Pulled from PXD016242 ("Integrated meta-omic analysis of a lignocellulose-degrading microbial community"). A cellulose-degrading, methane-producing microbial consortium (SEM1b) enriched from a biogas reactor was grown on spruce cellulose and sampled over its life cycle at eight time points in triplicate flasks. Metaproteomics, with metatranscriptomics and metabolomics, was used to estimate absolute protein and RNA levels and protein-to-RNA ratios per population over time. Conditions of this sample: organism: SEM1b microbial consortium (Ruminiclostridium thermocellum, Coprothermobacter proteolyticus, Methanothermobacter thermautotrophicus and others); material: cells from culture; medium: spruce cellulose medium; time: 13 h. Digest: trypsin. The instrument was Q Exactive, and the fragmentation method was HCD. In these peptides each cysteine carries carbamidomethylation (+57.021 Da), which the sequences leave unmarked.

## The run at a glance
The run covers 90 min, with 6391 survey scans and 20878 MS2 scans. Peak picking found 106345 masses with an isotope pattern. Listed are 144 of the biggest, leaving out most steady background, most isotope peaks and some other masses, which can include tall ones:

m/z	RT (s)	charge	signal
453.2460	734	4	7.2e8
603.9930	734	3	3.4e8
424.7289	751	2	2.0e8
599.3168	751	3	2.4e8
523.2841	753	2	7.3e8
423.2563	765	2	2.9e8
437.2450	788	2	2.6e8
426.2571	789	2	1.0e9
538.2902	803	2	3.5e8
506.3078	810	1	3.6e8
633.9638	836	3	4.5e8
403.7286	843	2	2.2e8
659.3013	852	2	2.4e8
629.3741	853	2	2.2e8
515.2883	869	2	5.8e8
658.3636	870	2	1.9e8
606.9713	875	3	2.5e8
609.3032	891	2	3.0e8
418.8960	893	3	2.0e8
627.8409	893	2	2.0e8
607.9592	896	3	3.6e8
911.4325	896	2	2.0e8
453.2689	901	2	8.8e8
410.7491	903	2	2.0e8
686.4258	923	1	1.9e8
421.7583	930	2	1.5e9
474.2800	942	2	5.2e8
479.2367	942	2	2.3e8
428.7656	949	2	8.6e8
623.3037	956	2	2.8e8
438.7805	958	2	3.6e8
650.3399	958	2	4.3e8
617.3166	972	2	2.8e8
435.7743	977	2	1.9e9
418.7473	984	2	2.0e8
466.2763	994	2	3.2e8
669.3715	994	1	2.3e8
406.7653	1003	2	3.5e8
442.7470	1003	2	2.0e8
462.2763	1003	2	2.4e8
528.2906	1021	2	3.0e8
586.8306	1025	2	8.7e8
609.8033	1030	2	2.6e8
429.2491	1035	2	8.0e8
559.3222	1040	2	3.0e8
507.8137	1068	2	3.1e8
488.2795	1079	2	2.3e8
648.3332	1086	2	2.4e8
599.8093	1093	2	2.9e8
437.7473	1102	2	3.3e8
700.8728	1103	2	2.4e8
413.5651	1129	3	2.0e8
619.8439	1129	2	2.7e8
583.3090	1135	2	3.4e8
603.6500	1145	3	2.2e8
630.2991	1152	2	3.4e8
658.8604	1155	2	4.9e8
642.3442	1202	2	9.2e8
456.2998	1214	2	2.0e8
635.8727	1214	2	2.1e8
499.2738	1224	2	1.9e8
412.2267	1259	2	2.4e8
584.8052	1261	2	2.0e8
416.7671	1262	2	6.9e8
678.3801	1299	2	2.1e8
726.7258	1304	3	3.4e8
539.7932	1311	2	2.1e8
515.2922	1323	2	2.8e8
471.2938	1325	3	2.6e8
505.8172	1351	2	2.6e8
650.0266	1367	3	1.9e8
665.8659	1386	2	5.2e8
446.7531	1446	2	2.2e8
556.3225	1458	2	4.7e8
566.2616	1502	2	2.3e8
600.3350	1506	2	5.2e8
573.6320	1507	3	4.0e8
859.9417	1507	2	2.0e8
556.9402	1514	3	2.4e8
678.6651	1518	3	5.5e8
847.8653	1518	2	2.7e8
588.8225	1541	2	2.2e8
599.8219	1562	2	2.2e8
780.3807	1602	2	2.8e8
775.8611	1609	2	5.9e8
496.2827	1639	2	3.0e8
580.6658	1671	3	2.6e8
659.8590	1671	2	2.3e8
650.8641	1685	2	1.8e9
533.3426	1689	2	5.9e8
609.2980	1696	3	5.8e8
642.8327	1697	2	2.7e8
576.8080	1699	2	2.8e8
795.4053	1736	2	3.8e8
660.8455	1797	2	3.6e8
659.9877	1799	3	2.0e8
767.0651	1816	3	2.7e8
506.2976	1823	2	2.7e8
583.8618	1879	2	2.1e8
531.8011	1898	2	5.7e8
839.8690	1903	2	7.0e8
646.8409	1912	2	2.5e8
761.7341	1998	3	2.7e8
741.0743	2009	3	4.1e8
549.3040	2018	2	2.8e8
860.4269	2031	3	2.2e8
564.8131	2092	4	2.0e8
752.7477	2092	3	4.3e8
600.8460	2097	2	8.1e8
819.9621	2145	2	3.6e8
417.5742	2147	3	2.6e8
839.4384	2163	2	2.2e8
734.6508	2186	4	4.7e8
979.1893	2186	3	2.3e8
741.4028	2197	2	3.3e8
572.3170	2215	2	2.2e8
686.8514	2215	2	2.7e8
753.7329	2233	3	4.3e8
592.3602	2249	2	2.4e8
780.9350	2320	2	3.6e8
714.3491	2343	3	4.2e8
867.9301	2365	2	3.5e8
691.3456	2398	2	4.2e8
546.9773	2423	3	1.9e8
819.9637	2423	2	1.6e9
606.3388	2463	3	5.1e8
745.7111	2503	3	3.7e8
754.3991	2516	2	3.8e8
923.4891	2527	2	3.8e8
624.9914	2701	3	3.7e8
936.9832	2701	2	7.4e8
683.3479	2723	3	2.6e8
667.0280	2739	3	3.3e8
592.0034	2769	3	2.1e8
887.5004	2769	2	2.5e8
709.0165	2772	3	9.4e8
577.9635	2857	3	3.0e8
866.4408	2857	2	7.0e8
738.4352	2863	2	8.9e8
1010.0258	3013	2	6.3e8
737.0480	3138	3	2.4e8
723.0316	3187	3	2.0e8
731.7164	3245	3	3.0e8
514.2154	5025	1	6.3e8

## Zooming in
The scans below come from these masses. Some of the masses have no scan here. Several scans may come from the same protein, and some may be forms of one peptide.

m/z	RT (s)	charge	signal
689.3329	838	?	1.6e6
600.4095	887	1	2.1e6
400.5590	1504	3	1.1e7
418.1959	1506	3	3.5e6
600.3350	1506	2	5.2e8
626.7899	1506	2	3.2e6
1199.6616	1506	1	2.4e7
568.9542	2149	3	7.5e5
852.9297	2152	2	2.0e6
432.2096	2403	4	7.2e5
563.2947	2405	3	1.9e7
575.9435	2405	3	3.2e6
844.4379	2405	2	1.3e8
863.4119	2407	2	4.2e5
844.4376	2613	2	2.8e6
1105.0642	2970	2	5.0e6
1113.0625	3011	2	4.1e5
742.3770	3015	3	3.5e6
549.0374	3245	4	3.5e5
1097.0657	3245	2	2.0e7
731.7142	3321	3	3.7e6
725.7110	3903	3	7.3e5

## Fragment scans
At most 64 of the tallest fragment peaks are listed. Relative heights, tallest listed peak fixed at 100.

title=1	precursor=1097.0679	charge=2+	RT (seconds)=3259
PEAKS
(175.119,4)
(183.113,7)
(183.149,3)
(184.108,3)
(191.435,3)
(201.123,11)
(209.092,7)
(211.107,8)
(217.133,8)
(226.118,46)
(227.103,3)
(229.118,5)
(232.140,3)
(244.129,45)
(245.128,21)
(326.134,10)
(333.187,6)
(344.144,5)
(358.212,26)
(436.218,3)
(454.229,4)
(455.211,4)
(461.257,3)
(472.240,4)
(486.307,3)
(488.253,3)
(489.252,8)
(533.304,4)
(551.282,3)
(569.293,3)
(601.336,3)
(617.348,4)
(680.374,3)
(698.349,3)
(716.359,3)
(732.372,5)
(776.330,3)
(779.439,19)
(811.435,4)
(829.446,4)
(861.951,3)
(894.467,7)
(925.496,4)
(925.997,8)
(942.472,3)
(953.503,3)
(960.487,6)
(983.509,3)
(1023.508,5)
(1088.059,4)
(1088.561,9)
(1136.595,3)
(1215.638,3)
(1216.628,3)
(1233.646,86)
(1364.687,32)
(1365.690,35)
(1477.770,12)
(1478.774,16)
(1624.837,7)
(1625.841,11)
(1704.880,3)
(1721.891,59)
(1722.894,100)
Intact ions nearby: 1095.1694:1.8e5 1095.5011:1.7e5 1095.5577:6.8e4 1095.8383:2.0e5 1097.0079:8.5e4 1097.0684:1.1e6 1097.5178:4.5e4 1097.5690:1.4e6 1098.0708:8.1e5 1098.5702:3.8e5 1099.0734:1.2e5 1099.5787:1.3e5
Peak identities: 175.119 is y1; 232.140 is y2; 333.187 is y3; 533.304 is y5; 680.374 is y6; 779.439 is y7; 894.467 is y8; 1023.508 is y9; 1136.595 is y10; 1233.646 is y11; 1364.687 is y12; 1477.770 is y13; 1624.837 is y14; 1721.891 is y15; 925.496 is y16++; 229.118 is b2; 344.144 is b3; 472.240 is b4; 569.293 is b5; 716.359 is b6; 829.446 is b7; 960.487 is b8; 1215.638 is y11-H2O; 1216.628 is y11-NH3; 1704.880 is y15-NH3; 211.107 is b2-H2O; 326.134 is b3-H2O; 454.229 is b4-H2O; 455.211 is b4-NH3; 551.282 is b5-H2O; 698.349 is b6-H2O; 811.435 is b7-H2O; 942.472 is b8-H2O; 201.123 is a2; 1088.059 is prec-H2O++; 1088.561 is prec-NH3++; 217.133 is internal-PF-CO; 244.129 is internal-DK; 245.128 is internal-PF; 358.212 is internal-PFL; 486.307 is internal-KPFL; 488.253 is internal-DKPF; 489.252 is internal-PFLM; 925.997 is y16++ iso1; 1365.690 is y12 iso1; 1478.774 is y13 iso1; 1625.841 is y14 iso1; 1722.894 is y15 iso1
Suggested sequence: EVDKPFLMPIEDVFSITGR
Conf.: near certain, 99%

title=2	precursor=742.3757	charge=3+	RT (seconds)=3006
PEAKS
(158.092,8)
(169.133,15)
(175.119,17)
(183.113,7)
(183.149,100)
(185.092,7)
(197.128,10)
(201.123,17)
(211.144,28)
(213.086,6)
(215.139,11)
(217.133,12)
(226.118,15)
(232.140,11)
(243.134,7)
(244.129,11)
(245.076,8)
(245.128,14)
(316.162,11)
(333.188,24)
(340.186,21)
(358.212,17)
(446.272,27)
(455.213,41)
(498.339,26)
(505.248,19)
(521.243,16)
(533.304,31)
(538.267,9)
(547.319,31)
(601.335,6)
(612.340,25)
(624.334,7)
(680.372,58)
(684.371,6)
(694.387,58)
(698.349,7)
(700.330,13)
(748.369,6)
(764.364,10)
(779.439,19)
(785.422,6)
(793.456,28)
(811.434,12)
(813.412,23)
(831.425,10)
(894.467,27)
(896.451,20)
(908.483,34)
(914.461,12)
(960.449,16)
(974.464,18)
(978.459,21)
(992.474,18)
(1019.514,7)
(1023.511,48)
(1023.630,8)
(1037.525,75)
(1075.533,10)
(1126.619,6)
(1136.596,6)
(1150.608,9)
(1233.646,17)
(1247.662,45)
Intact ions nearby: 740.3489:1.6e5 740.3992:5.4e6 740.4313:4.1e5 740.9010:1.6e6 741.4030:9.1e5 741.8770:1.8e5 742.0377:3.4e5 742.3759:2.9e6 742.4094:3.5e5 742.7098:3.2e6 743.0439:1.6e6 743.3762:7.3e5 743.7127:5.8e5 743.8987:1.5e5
Relative to scan 1, the neutral mass is about 31.98 Da heavier. Shared peaks include scan 1's y3, y5, y6, y7, y8, y9, y10 and y11. Moved by the same mass: that scan's b8 to 992.474.
Peak identities: 175.119 is y1; 232.140 is y2; 333.188 is y3; 446.272 is y4; 533.304 is y5; 680.372 is y6; 779.439 is y7; 894.467 is y8; 1023.511 is y9; 1136.596 is y10; 1233.646 is y11; 992.474 is b8; 158.092 is y1-NH3; 316.162 is y3-NH3; 455.213 is b4-NH3; 698.349 is b6-H2O; 811.434 is b7-H2O; 974.464 is b8-H2O; 201.123 is a2; 340.186 is internal-PIE; 358.212 is internal-PFL; 521.243 is internal-PFLM[Dioxidation]
Suggested sequence: EVDKPFLM[Dioxidation]PIEDVFSITGR
Conf.: very likely, 90%

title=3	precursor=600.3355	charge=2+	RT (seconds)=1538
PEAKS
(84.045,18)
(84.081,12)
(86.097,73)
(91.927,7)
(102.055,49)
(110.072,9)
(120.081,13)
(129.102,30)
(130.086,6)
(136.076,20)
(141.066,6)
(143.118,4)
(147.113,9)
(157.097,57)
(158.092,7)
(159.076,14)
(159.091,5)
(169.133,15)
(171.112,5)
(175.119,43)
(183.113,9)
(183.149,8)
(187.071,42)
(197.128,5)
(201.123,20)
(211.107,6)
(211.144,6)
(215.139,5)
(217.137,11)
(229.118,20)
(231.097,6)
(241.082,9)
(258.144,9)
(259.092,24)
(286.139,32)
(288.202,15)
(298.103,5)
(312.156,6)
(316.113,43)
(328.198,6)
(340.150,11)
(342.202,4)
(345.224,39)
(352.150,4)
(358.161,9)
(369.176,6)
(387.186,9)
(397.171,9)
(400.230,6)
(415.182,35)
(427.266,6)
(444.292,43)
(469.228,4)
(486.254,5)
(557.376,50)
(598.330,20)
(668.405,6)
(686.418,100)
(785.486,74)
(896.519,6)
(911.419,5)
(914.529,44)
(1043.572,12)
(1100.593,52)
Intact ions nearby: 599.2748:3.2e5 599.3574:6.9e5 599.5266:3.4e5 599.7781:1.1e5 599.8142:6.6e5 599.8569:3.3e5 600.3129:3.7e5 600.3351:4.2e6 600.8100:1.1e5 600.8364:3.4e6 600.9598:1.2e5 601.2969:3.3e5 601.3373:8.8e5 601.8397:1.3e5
Peak identities: 175.119 is y1; 288.202 is y2; 345.224 is y3; 444.292 is y4; 557.376 is y5; 686.418 is y6; 785.486 is y7; 914.529 is y8; 1043.572 is y9; 1100.593 is y10; 157.097 is b2; 286.139 is b3; 415.182 is b4; 158.092 is y1-NH3; 328.198 is y3-NH3; 427.266 is y4-NH3; 668.405 is y6-H2O; 896.519 is y8-H2O; 397.171 is b4-H2O; 129.102 is a2; 258.144 is a3; 387.186 is a4; 143.118 is internal-GL-CO; 159.076 is internal-GE-CO; 171.112 is internal-GL; 187.071 is internal-GE; 201.123 is internal-EV-CO; 211.107 is internal-EV-H2O; 229.118 is internal-EV; 231.097 is internal-EE-CO; 241.082 is internal-EE-H2O; 259.092 is internal-EE; 298.103 is internal-GEE-H2O; 316.113 is internal-GEE; 340.150 is internal-EEV-H2O; 342.202 is internal-VEI; 358.161 is internal-EEV; 84.045 is immonium E-H2O; 86.097 is immonium L/I; 102.055 is immonium E
Suggested sequence: VGEEVEIVGLR
Conf.: near certain, 99%

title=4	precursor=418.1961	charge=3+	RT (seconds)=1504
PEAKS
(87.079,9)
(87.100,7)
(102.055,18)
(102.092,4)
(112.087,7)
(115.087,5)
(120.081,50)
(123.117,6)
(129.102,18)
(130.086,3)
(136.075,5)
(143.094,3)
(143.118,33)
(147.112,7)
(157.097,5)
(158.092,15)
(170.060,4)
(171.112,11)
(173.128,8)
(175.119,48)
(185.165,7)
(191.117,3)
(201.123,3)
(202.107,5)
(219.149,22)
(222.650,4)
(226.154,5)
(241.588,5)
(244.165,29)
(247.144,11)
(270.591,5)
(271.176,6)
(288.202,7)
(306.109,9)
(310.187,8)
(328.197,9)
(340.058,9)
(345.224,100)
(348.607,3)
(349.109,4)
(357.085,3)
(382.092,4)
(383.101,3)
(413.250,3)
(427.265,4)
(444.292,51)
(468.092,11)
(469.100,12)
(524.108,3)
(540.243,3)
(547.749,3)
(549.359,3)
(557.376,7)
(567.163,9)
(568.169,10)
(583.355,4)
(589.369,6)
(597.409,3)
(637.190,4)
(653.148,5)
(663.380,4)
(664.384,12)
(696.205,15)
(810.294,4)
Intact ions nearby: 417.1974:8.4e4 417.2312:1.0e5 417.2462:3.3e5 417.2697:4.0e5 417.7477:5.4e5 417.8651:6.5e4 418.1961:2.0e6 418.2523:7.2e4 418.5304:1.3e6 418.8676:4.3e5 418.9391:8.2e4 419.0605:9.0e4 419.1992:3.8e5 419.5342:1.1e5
Compared with scan 3, the neutral mass is about 52.91 Da heavier. Shared peaks include that scan's b2, y1, y2, y3, y4 and y5. Moved by the same mass: scan 3's b4 to 468.092.
Peak identities: 175.119 is y1; 288.202 is y2; 345.224 is y3; 444.292 is y4; 222.650 is y4++; 557.376 is y5; 157.097 is b2; 468.092 is b4; 567.163 is b5; 696.205 is b6; 158.092 is y1-NH3; 271.176 is y2-NH3; 328.197 is y3-NH3; 427.265 is y4-NH3; 129.102 is a2; 143.118 is internal-GL-CO; 171.112 is internal-GL; 102.055 is immonium E; 112.087 is immonium R-NH3
Suggested sequence: VGEEVEIVGLR + an iron(III) ion in place of three protons (+52.911 Da) (site open)
Conf.: very likely, 90%

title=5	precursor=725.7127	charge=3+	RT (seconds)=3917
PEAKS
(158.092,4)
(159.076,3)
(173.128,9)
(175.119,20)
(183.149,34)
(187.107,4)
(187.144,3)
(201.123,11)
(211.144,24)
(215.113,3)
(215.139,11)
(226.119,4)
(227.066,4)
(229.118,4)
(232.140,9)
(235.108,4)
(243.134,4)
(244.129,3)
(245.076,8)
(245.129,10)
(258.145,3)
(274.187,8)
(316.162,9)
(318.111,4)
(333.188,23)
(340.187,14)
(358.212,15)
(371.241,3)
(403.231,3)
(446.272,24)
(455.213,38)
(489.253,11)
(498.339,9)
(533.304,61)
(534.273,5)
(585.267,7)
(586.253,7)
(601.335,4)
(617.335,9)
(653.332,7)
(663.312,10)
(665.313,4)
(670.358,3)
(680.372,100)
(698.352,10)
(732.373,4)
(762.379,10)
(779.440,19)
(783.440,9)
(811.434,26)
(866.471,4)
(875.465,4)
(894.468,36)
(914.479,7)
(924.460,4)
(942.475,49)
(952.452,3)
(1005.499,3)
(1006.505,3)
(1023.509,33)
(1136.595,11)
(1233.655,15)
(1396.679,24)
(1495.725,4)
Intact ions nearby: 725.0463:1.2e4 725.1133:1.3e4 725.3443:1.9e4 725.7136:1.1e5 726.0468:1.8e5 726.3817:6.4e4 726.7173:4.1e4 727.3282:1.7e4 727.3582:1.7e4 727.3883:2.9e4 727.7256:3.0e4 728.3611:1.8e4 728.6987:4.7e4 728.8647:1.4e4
Compared with scan 1, the neutral mass is about 18.00 Da lighter. Shared peaks include that scan's y3, y5, y6, y7, y8, y9, y10 and y11. Moved by the same mass: that scan's b6 to 698.352, b7 to 811.434, b8 to 942.475.
Peak identities: 175.119 is y1; 232.140 is y2; 333.188 is y3; 446.272 is y4; 533.304 is y5; 680.372 is y6; 779.440 is y7; 894.468 is y8; 1023.509 is y9; 1136.595 is y10; 1233.655 is y11; 617.335 is y16+++; 229.118 is b2; 698.352 is b6; 811.434 is b7; 942.475 is b8; 1396.679 is b12; 158.092 is y1-NH3; 215.113 is y2-NH3; 316.162 is y3-NH3; 1005.499 is y9-H2O; 924.460 is b8-H2O; 201.123 is a2; 670.358 is a6; 783.440 is a7; 914.479 is a8; 159.076 is internal-TG; 183.149 is internal-PI-CO; 187.144 is internal-IT-CO; 211.144 is internal-PI; 215.139 is internal-IT; 226.119 is internal-D[Dehydrated]K; 227.066 is internal-ED-H2O; 235.108 is internal-FS; 243.134 is internal-IE; 245.076 is internal-ED; 245.129 is internal-PF; 340.187 is internal-PIE; 358.212 is internal-PFL; 455.213 is internal-PIED; 489.253 is internal-PFLM; 1006.505 is y9-H2O iso1
Suggested sequence: EVD[Dehydrated]KPFLMPIEDVFSITGR
Conf.: likely, 80%
Next best: E[Dehydrated]VDKPFLMPIEDVFSITGR, long shot, 5%
The doubt is over which residue is modified.

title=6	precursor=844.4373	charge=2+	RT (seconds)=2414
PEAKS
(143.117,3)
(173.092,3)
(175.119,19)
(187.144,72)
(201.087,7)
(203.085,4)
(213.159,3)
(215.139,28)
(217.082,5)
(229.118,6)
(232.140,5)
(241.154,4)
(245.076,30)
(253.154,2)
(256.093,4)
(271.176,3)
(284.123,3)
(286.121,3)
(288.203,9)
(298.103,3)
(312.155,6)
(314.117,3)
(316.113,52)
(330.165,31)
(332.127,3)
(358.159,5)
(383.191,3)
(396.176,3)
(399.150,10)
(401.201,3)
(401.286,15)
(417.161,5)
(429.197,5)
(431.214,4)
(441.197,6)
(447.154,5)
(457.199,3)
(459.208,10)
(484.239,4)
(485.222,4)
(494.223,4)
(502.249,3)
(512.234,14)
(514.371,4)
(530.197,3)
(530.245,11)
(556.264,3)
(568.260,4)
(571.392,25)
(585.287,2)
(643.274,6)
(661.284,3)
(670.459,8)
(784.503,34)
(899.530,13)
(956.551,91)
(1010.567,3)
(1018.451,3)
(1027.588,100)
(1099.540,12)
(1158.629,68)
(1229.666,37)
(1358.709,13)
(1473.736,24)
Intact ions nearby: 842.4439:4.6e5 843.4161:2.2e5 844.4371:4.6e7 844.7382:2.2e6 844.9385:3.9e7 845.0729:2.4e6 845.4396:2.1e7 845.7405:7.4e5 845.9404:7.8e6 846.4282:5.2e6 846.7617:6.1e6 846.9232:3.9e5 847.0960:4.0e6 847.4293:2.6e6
Peak identities: 175.119 is y1; 288.203 is y2; 401.286 is y3; 514.371 is y4; 571.392 is y5; 670.459 is y6; 784.503 is y7; 899.530 is y8; 956.551 is y9; 1027.588 is y10; 1158.629 is y11; 1229.666 is y12; 1358.709 is y13; 1473.736 is y14; 215.139 is b2; 330.165 is b3; 459.208 is b4; 530.245 is b5; 661.284 is b6; 271.176 is y2-NH3; 1010.567 is y10-NH3; 312.155 is b3-H2O; 441.197 is b4-H2O; 512.234 is b5-H2O; 643.274 is b6-H2O; 187.144 is a2; 431.214 is a4; 502.249 is a5; 173.092 is internal-EA-CO; 201.087 is internal-EA; 203.085 is internal-AM; 217.082 is internal-DE-CO; 229.118 is internal-LD; 245.076 is internal-DE; 298.103 is internal-DEA-H2O; 314.117 is internal-EAM-H2O; 316.113 is internal-DEA; 332.127 is internal-EAM; 358.159 is internal-LDE; 429.197 is internal-LDEA; 447.154 is internal-DEAM
Suggested sequence: TLDEAMAGDNVGLLLR
Conf.: near certain, 99%

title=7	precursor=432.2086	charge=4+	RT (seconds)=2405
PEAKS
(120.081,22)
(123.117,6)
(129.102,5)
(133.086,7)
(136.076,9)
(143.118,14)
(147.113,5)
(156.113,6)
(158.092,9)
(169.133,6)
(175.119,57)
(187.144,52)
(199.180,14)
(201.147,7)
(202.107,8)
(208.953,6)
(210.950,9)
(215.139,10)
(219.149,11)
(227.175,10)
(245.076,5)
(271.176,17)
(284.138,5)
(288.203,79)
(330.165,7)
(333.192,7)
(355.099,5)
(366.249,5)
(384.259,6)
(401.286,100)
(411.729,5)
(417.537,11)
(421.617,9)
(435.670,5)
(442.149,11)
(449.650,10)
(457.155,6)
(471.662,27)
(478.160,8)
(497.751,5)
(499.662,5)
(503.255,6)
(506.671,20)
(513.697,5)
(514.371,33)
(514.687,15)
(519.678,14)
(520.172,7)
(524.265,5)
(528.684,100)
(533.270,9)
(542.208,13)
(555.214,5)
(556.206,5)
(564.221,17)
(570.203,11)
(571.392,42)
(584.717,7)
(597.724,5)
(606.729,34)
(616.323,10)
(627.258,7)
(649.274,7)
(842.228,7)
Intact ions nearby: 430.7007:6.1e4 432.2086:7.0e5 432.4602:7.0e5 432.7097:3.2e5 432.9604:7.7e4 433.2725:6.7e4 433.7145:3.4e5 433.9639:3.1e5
Relative to scan 6, this peptide measures about 37.95 Da heavier. Recurring here: that scan's b2, b3, y1, y2, y3, y4 and y5.
Peak identities: 175.119 is y1; 288.203 is y2; 401.286 is y3; 201.147 is y3++; 514.371 is y4; 571.392 is y5; 497.751 is y9++; 533.270 is y10++; 215.139 is b2; 330.165 is b3; 158.092 is y1-NH3; 271.176 is y2-NH3; 384.259 is y3-NH3; 524.265 is y10-H2O++; 187.144 is a2; 199.180 is internal-LL-CO; 227.175 is internal-LL; 245.076 is internal-DE
Suggested sequence: TLDEAMAGDNVGLLLR + a calcium ion in place of two protons (+37.947 Da) (site open)
Conf.: very likely, 90%

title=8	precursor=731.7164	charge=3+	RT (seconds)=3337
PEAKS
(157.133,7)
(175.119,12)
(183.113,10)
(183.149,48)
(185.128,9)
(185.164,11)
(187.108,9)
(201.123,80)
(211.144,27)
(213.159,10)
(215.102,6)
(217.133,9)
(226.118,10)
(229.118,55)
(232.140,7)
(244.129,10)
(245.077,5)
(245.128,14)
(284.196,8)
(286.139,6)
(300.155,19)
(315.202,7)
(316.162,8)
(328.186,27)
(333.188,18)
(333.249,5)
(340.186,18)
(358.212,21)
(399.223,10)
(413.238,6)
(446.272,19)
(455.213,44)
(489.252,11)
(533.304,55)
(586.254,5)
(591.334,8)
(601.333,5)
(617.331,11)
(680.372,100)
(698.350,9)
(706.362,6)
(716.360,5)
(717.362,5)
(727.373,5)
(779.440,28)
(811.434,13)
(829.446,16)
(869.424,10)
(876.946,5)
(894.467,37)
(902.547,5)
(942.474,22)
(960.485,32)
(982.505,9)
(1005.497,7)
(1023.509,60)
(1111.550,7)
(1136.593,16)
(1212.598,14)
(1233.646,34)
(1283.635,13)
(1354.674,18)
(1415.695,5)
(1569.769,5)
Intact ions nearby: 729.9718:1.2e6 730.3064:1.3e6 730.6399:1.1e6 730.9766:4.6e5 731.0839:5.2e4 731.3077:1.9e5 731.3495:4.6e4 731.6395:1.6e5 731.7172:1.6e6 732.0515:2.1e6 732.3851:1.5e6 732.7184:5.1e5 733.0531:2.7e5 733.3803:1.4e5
Same neutral mass as scan 1, at another charge. The peaks in common include that scan's y3, y5, y6, y7, y8, y9, y10 and y11.
Peak identities: 175.119 is y1; 232.140 is y2; 333.188 is y3; 446.272 is y4; 533.304 is y5; 680.372 is y6; 779.440 is y7; 894.467 is y8; 1023.509 is y9; 1136.593 is y10; 1233.646 is y11; 617.331 is y11++; 229.118 is b2; 716.360 is b6; 829.446 is b7; 960.485 is b8; 316.162 is y3-NH3; 1005.497 is y9-H2O; 455.213 is b4-NH3; 698.350 is b6-H2O; 811.434 is b7-H2O; 942.474 is b8-H2O; 201.123 is a2; 183.149 is internal-PI-CO; 187.108 is internal-VD-CO; 211.144 is internal-PI; 215.102 is internal-VD; 217.133 is internal-PF-CO; 244.129 is internal-DK; 245.077 is internal-ED; 245.128 is internal-PF; 340.186 is internal-PIE; 358.212 is internal-PFL; 489.252 is internal-PFLM
Suggested sequence: EVDKPFLMPIEDVFSITGR
Conf.: near certain, 99%

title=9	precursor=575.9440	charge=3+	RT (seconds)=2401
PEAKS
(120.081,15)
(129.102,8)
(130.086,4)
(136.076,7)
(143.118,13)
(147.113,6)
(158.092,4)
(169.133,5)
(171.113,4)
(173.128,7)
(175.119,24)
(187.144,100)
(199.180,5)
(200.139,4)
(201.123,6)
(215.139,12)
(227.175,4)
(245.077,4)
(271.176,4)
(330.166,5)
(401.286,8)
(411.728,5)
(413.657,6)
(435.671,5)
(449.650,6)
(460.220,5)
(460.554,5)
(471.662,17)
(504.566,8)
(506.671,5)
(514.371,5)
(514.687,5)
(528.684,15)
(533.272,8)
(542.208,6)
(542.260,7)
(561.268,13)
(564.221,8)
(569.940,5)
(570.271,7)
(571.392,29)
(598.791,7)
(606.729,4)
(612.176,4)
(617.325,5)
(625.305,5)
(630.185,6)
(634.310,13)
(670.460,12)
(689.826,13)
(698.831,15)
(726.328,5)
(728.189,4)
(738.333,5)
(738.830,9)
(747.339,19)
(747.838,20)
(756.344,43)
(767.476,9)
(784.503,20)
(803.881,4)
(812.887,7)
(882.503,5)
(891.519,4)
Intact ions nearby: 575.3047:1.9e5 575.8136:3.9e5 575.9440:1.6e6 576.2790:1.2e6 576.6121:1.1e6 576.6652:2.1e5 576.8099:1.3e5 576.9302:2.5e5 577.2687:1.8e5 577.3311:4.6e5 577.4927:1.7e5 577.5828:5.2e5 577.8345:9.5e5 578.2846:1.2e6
The same neutral mass as scan 7, at another charge and at about the same time. The peaks in common include that scan's b2, b3, y1, y3, y4, y5 and y10++.
Peak identities: 175.119 is y1; 401.286 is y3; 514.371 is y4; 571.392 is y5; 670.460 is y6; 784.503 is y7; 533.272 is y10++; 598.791 is y11++; 634.310 is y12++; 698.831 is y13++; 756.344 is y14++; 504.566 is y14+++; 812.887 is y15++; 542.260 is y15+++; 215.139 is b2; 330.166 is b3; 158.092 is y1-NH3; 271.176 is y2-NH3; 767.476 is y7-NH3; 625.305 is y12-H2O++; 689.826 is y13-H2O++; 747.339 is y14-H2O++; 747.838 is y14-NH3++; 803.881 is y15-H2O++; 187.144 is a2; 569.940 is prec-H2O+++; 570.271 is prec-NH3+++; 143.118 is internal-GL-CO; 171.113 is internal-GL; 199.180 is internal-LL-CO; 227.175 is internal-LL; 245.077 is internal-DE
Suggested sequence: TLDEAMAGDNVGLLLR with a calcium ion in place of two protons (+37.947 Da) (unlocalised)
Conf.: very likely, 90%

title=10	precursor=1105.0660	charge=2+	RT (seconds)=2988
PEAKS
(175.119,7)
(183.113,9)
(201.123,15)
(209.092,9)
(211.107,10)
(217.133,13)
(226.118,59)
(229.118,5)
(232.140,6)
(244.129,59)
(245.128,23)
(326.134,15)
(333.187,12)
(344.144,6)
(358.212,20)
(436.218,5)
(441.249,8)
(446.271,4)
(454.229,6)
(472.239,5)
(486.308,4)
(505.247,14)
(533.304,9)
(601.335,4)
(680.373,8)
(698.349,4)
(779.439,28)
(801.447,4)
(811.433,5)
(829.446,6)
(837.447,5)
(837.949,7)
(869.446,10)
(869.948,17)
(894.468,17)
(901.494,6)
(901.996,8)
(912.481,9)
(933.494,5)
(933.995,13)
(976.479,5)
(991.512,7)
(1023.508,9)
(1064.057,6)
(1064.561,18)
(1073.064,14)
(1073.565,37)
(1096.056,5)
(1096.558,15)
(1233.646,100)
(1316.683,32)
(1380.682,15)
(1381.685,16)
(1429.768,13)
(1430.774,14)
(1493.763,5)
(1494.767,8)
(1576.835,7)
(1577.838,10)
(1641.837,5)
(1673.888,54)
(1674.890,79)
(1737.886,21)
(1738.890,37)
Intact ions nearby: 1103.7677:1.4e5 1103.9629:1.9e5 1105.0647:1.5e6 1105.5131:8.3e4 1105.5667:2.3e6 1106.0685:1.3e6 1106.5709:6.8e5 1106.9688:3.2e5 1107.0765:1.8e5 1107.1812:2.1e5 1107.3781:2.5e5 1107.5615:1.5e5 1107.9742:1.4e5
Relative to scan 8, this peptide measures about 15.99 Da heavier. Shared peaks include that scan's y3, y4, y5, y6, y7, y8, y9 and y11. Shifted by that mass: scan 8's b8 to 976.479.
Peak identities: 175.119 is y1; 232.140 is y2; 333.187 is y3; 446.271 is y4; 533.304 is y5; 680.373 is y6; 779.439 is y7; 894.468 is y8; 1023.508 is y9; 1233.646 is y11; 1380.682 is y12; 1493.763 is y13; 1737.886 is y15; 869.446 is y15++; 933.494 is y16++; 229.118 is b2; 344.144 is b3; 472.239 is b4; 829.446 is b7; 976.479 is b8; 1316.683 is y12-CH4SO; 1429.768 is y13-CH4SO; 1576.835 is y14-CH4SO; 1673.888 is y15-CH4SO; 837.447 is y15-CH4SO++; 901.494 is y16-CH4SO++; 211.107 is b2-H2O; 326.134 is b3-H2O; 454.229 is b4-H2O; 698.349 is b6-H2O; 811.433 is b7-H2O; 912.481 is b8-CH4SO; 201.123 is a2; 801.447 is a7; 1073.064 is prec-CH4SO++; 1096.056 is prec-H2O++; 1096.558 is prec-NH3++; 358.212 is internal-PFL; 486.308 is internal-KPFL; 505.247 is internal-PFLM[Oxidation]; 837.949 is y15-CH4SO++ iso1; 869.948 is y15++ iso1; 901.996 is y16-CH4SO++ iso1; 1381.685 is y12 iso1; 1430.774 is y13-CH4SO iso1; 1494.767 is y13 iso1; 1577.838 is y14-CH4SO iso1; 1674.890 is y15-CH4SO iso1; 1738.890 is y15 iso1
Suggested sequence: EVDKPFLM[Oxidation]PIEDVFSITGR
Conf.: near certain, 99%

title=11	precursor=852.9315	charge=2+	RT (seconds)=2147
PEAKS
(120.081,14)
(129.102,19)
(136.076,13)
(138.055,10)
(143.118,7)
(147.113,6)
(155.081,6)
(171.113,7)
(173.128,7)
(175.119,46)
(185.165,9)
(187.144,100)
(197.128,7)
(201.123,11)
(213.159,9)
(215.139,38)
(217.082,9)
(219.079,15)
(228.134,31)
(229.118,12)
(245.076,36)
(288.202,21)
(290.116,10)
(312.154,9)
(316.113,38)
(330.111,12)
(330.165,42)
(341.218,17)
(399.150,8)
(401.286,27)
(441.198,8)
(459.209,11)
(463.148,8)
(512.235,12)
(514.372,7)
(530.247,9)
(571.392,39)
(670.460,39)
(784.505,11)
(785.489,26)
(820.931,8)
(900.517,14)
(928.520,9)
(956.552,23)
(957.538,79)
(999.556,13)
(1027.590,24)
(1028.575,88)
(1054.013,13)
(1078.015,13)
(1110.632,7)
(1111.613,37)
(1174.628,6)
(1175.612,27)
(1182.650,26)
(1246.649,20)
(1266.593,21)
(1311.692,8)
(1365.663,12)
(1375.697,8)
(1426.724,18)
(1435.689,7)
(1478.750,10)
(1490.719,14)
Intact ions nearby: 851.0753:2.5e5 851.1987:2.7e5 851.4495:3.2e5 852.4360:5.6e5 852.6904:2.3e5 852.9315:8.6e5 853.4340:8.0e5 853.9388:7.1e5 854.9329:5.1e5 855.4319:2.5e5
Against scan 6, this peptide measures about 16.99 Da heavier. Shared peaks include scan 6's b4, b5, y1, y2, y3, y4, y5 and y6. Moved by the same mass: scan 6's y11 to 1175.612, y12 to 1246.649, y13 to 1375.697, y14 to 1490.719.
Peak identities: 175.119 is y1; 288.202 is y2; 401.286 is y3; 514.372 is y4; 571.392 is y5; 670.460 is y6; 785.489 is y7; 900.517 is y8; 957.538 is y9; 1028.575 is y10; 1175.612 is y11; 1246.649 is y12; 1375.697 is y13; 1490.719 is y14; 215.139 is b2; 330.165 is b3; 459.209 is b4; 530.247 is b5; 1111.613 is y11-CH4SO; 1182.650 is y12-CH4SO; 1311.692 is y13-CH4SO; 1426.724 is y14-CH4SO; 197.128 is b2-H2O; 312.154 is b3-H2O; 441.198 is b4-H2O; 512.235 is b5-H2O; 187.144 is a2; 820.931 is prec-CH4SO++; 143.118 is internal-GL-CO; 171.113 is internal-GL; 201.123 is internal-LD-CO; 217.082 is internal-DE-CO; 219.079 is internal-AM[Oxidation]; 229.118 is internal-LD; 245.076 is internal-DE; 290.116 is internal-AM[Oxidation]A; 316.113 is internal-DEA; 463.148 is internal-DEAM[Oxidation]
Suggested sequence: TLDEAM[Oxidation]AGDN[Deamidated]VGLLLR
Conf.: near certain, 99%

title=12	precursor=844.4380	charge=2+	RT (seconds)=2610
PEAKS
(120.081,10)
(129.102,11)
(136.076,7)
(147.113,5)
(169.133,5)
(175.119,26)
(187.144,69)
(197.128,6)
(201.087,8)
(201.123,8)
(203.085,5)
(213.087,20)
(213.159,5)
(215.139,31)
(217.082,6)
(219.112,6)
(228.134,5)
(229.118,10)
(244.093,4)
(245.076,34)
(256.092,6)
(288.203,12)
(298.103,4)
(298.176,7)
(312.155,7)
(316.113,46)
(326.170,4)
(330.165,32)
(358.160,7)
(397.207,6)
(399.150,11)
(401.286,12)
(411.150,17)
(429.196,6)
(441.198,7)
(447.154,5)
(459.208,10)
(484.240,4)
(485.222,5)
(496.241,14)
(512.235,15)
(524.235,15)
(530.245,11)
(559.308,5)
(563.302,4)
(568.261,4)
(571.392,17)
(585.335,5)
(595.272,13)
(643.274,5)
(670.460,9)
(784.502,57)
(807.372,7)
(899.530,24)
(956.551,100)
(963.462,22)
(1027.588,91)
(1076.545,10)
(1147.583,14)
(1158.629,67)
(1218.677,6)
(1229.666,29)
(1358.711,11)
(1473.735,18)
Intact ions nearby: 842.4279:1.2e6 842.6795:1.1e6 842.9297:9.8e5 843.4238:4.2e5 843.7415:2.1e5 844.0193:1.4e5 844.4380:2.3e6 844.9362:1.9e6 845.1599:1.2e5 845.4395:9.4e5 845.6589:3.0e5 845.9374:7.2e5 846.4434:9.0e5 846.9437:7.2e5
Same precursor as scan 6, but 3 min later. Recurring here: scan 6's y7, y8, y9, y10, y11, y12, y13 and y14.
Peak identities: 175.119 is y1; 288.203 is y2; 401.286 is y3; 571.392 is y5; 670.460 is y6; 784.502 is y7; 899.530 is y8; 956.551 is y9; 1027.588 is y10; 1158.629 is y11; 1229.666 is y12; 1358.711 is y13; 1473.735 is y14; 215.139 is b2; 330.165 is b3; 459.208 is b4; 530.245 is b5; 197.128 is b2-H2O; 312.155 is b3-H2O; 441.198 is b4-H2O; 512.235 is b5-H2O; 643.274 is b6-H2O; 187.144 is a2; 201.087 is internal-EA; 201.123 is internal-LD-CO; 203.085 is internal-AM; 217.082 is internal-DE-CO; 229.118 is internal-LD; 244.093 is internal-AGD; 245.076 is internal-DE; 298.103 is internal-DEA-H2O; 316.113 is internal-DEA; 358.160 is internal-LDE; 429.196 is internal-LDEA; 447.154 is internal-DEAM
Suggested sequence: TLDEAMAGDNVGLLLR
Conf.: near certain, 99%

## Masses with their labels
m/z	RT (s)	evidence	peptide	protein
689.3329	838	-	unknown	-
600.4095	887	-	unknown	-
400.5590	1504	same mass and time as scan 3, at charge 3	VGEEVEIVGLR	tuf
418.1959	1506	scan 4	VGEEVEIVGLR and an iron(III) ion in place of three protons (+52.911 Da), position not fixed by the fragments	tuf
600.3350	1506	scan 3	VGEEVEIVGLR	tuf
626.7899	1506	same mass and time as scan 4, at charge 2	VGEEVEIVGLR with an iron(III) ion in place of three protons (+52.911 Da); the site is not settled	tuf
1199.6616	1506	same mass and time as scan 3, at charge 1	VGEEVEIVGLR	tuf
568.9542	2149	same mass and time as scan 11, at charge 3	TLDEAM[Oxidation]AGDN[Deamidated]VGLLLR	tuf
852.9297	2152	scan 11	TLDEAM[Oxidation]AGDN[Deamidated]VGLLLR	tuf
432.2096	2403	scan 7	TLDEAMAGDNVGLLLR and a calcium ion in place of two protons (+37.947 Da), position not fixed by the fragments	tuf
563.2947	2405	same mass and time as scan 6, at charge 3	TLDEAMAGDNVGLLLR	tuf
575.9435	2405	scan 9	TLDEAMAGDNVGLLLR + a calcium ion in place of two protons (+37.947 Da) (site open)	tuf
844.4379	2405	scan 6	TLDEAMAGDNVGLLLR	tuf
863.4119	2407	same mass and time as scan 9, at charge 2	TLDEAMAGDNVGLLLR and a calcium ion in place of two protons (+37.947 Da), position not fixed by the fragments	tuf
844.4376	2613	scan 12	TLDEAMAGDNVGLLLR	tuf
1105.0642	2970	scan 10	EVDKPFLM[Oxidation]PIEDVFSITGR	tuf
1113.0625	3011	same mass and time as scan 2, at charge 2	EVDKPFLM[Dioxidation]PIEDVFSITGR	tuf
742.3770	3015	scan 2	EVDKPFLM[Dioxidation]PIEDVFSITGR	tuf
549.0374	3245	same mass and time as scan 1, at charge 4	EVDKPFLMPIEDVFSITGR	tuf
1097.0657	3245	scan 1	EVDKPFLMPIEDVFSITGR	tuf
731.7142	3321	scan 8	EVDKPFLMPIEDVFSITGR	tuf
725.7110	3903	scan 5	EVD[Dehydrated]KPFLMPIEDVFSITGR (site uncertain)	tuf

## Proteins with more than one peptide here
- Scans 1, 2, 3, 4, 5, 6, 7, 8, 9, 10, 11 and 12: 3 peptides of Elongation factor Tu (tuf, B5Y989, Coprothermobacter proteolyticus). These scans cover residues 216-234, 249-259 and 276-291 of its 405 residues.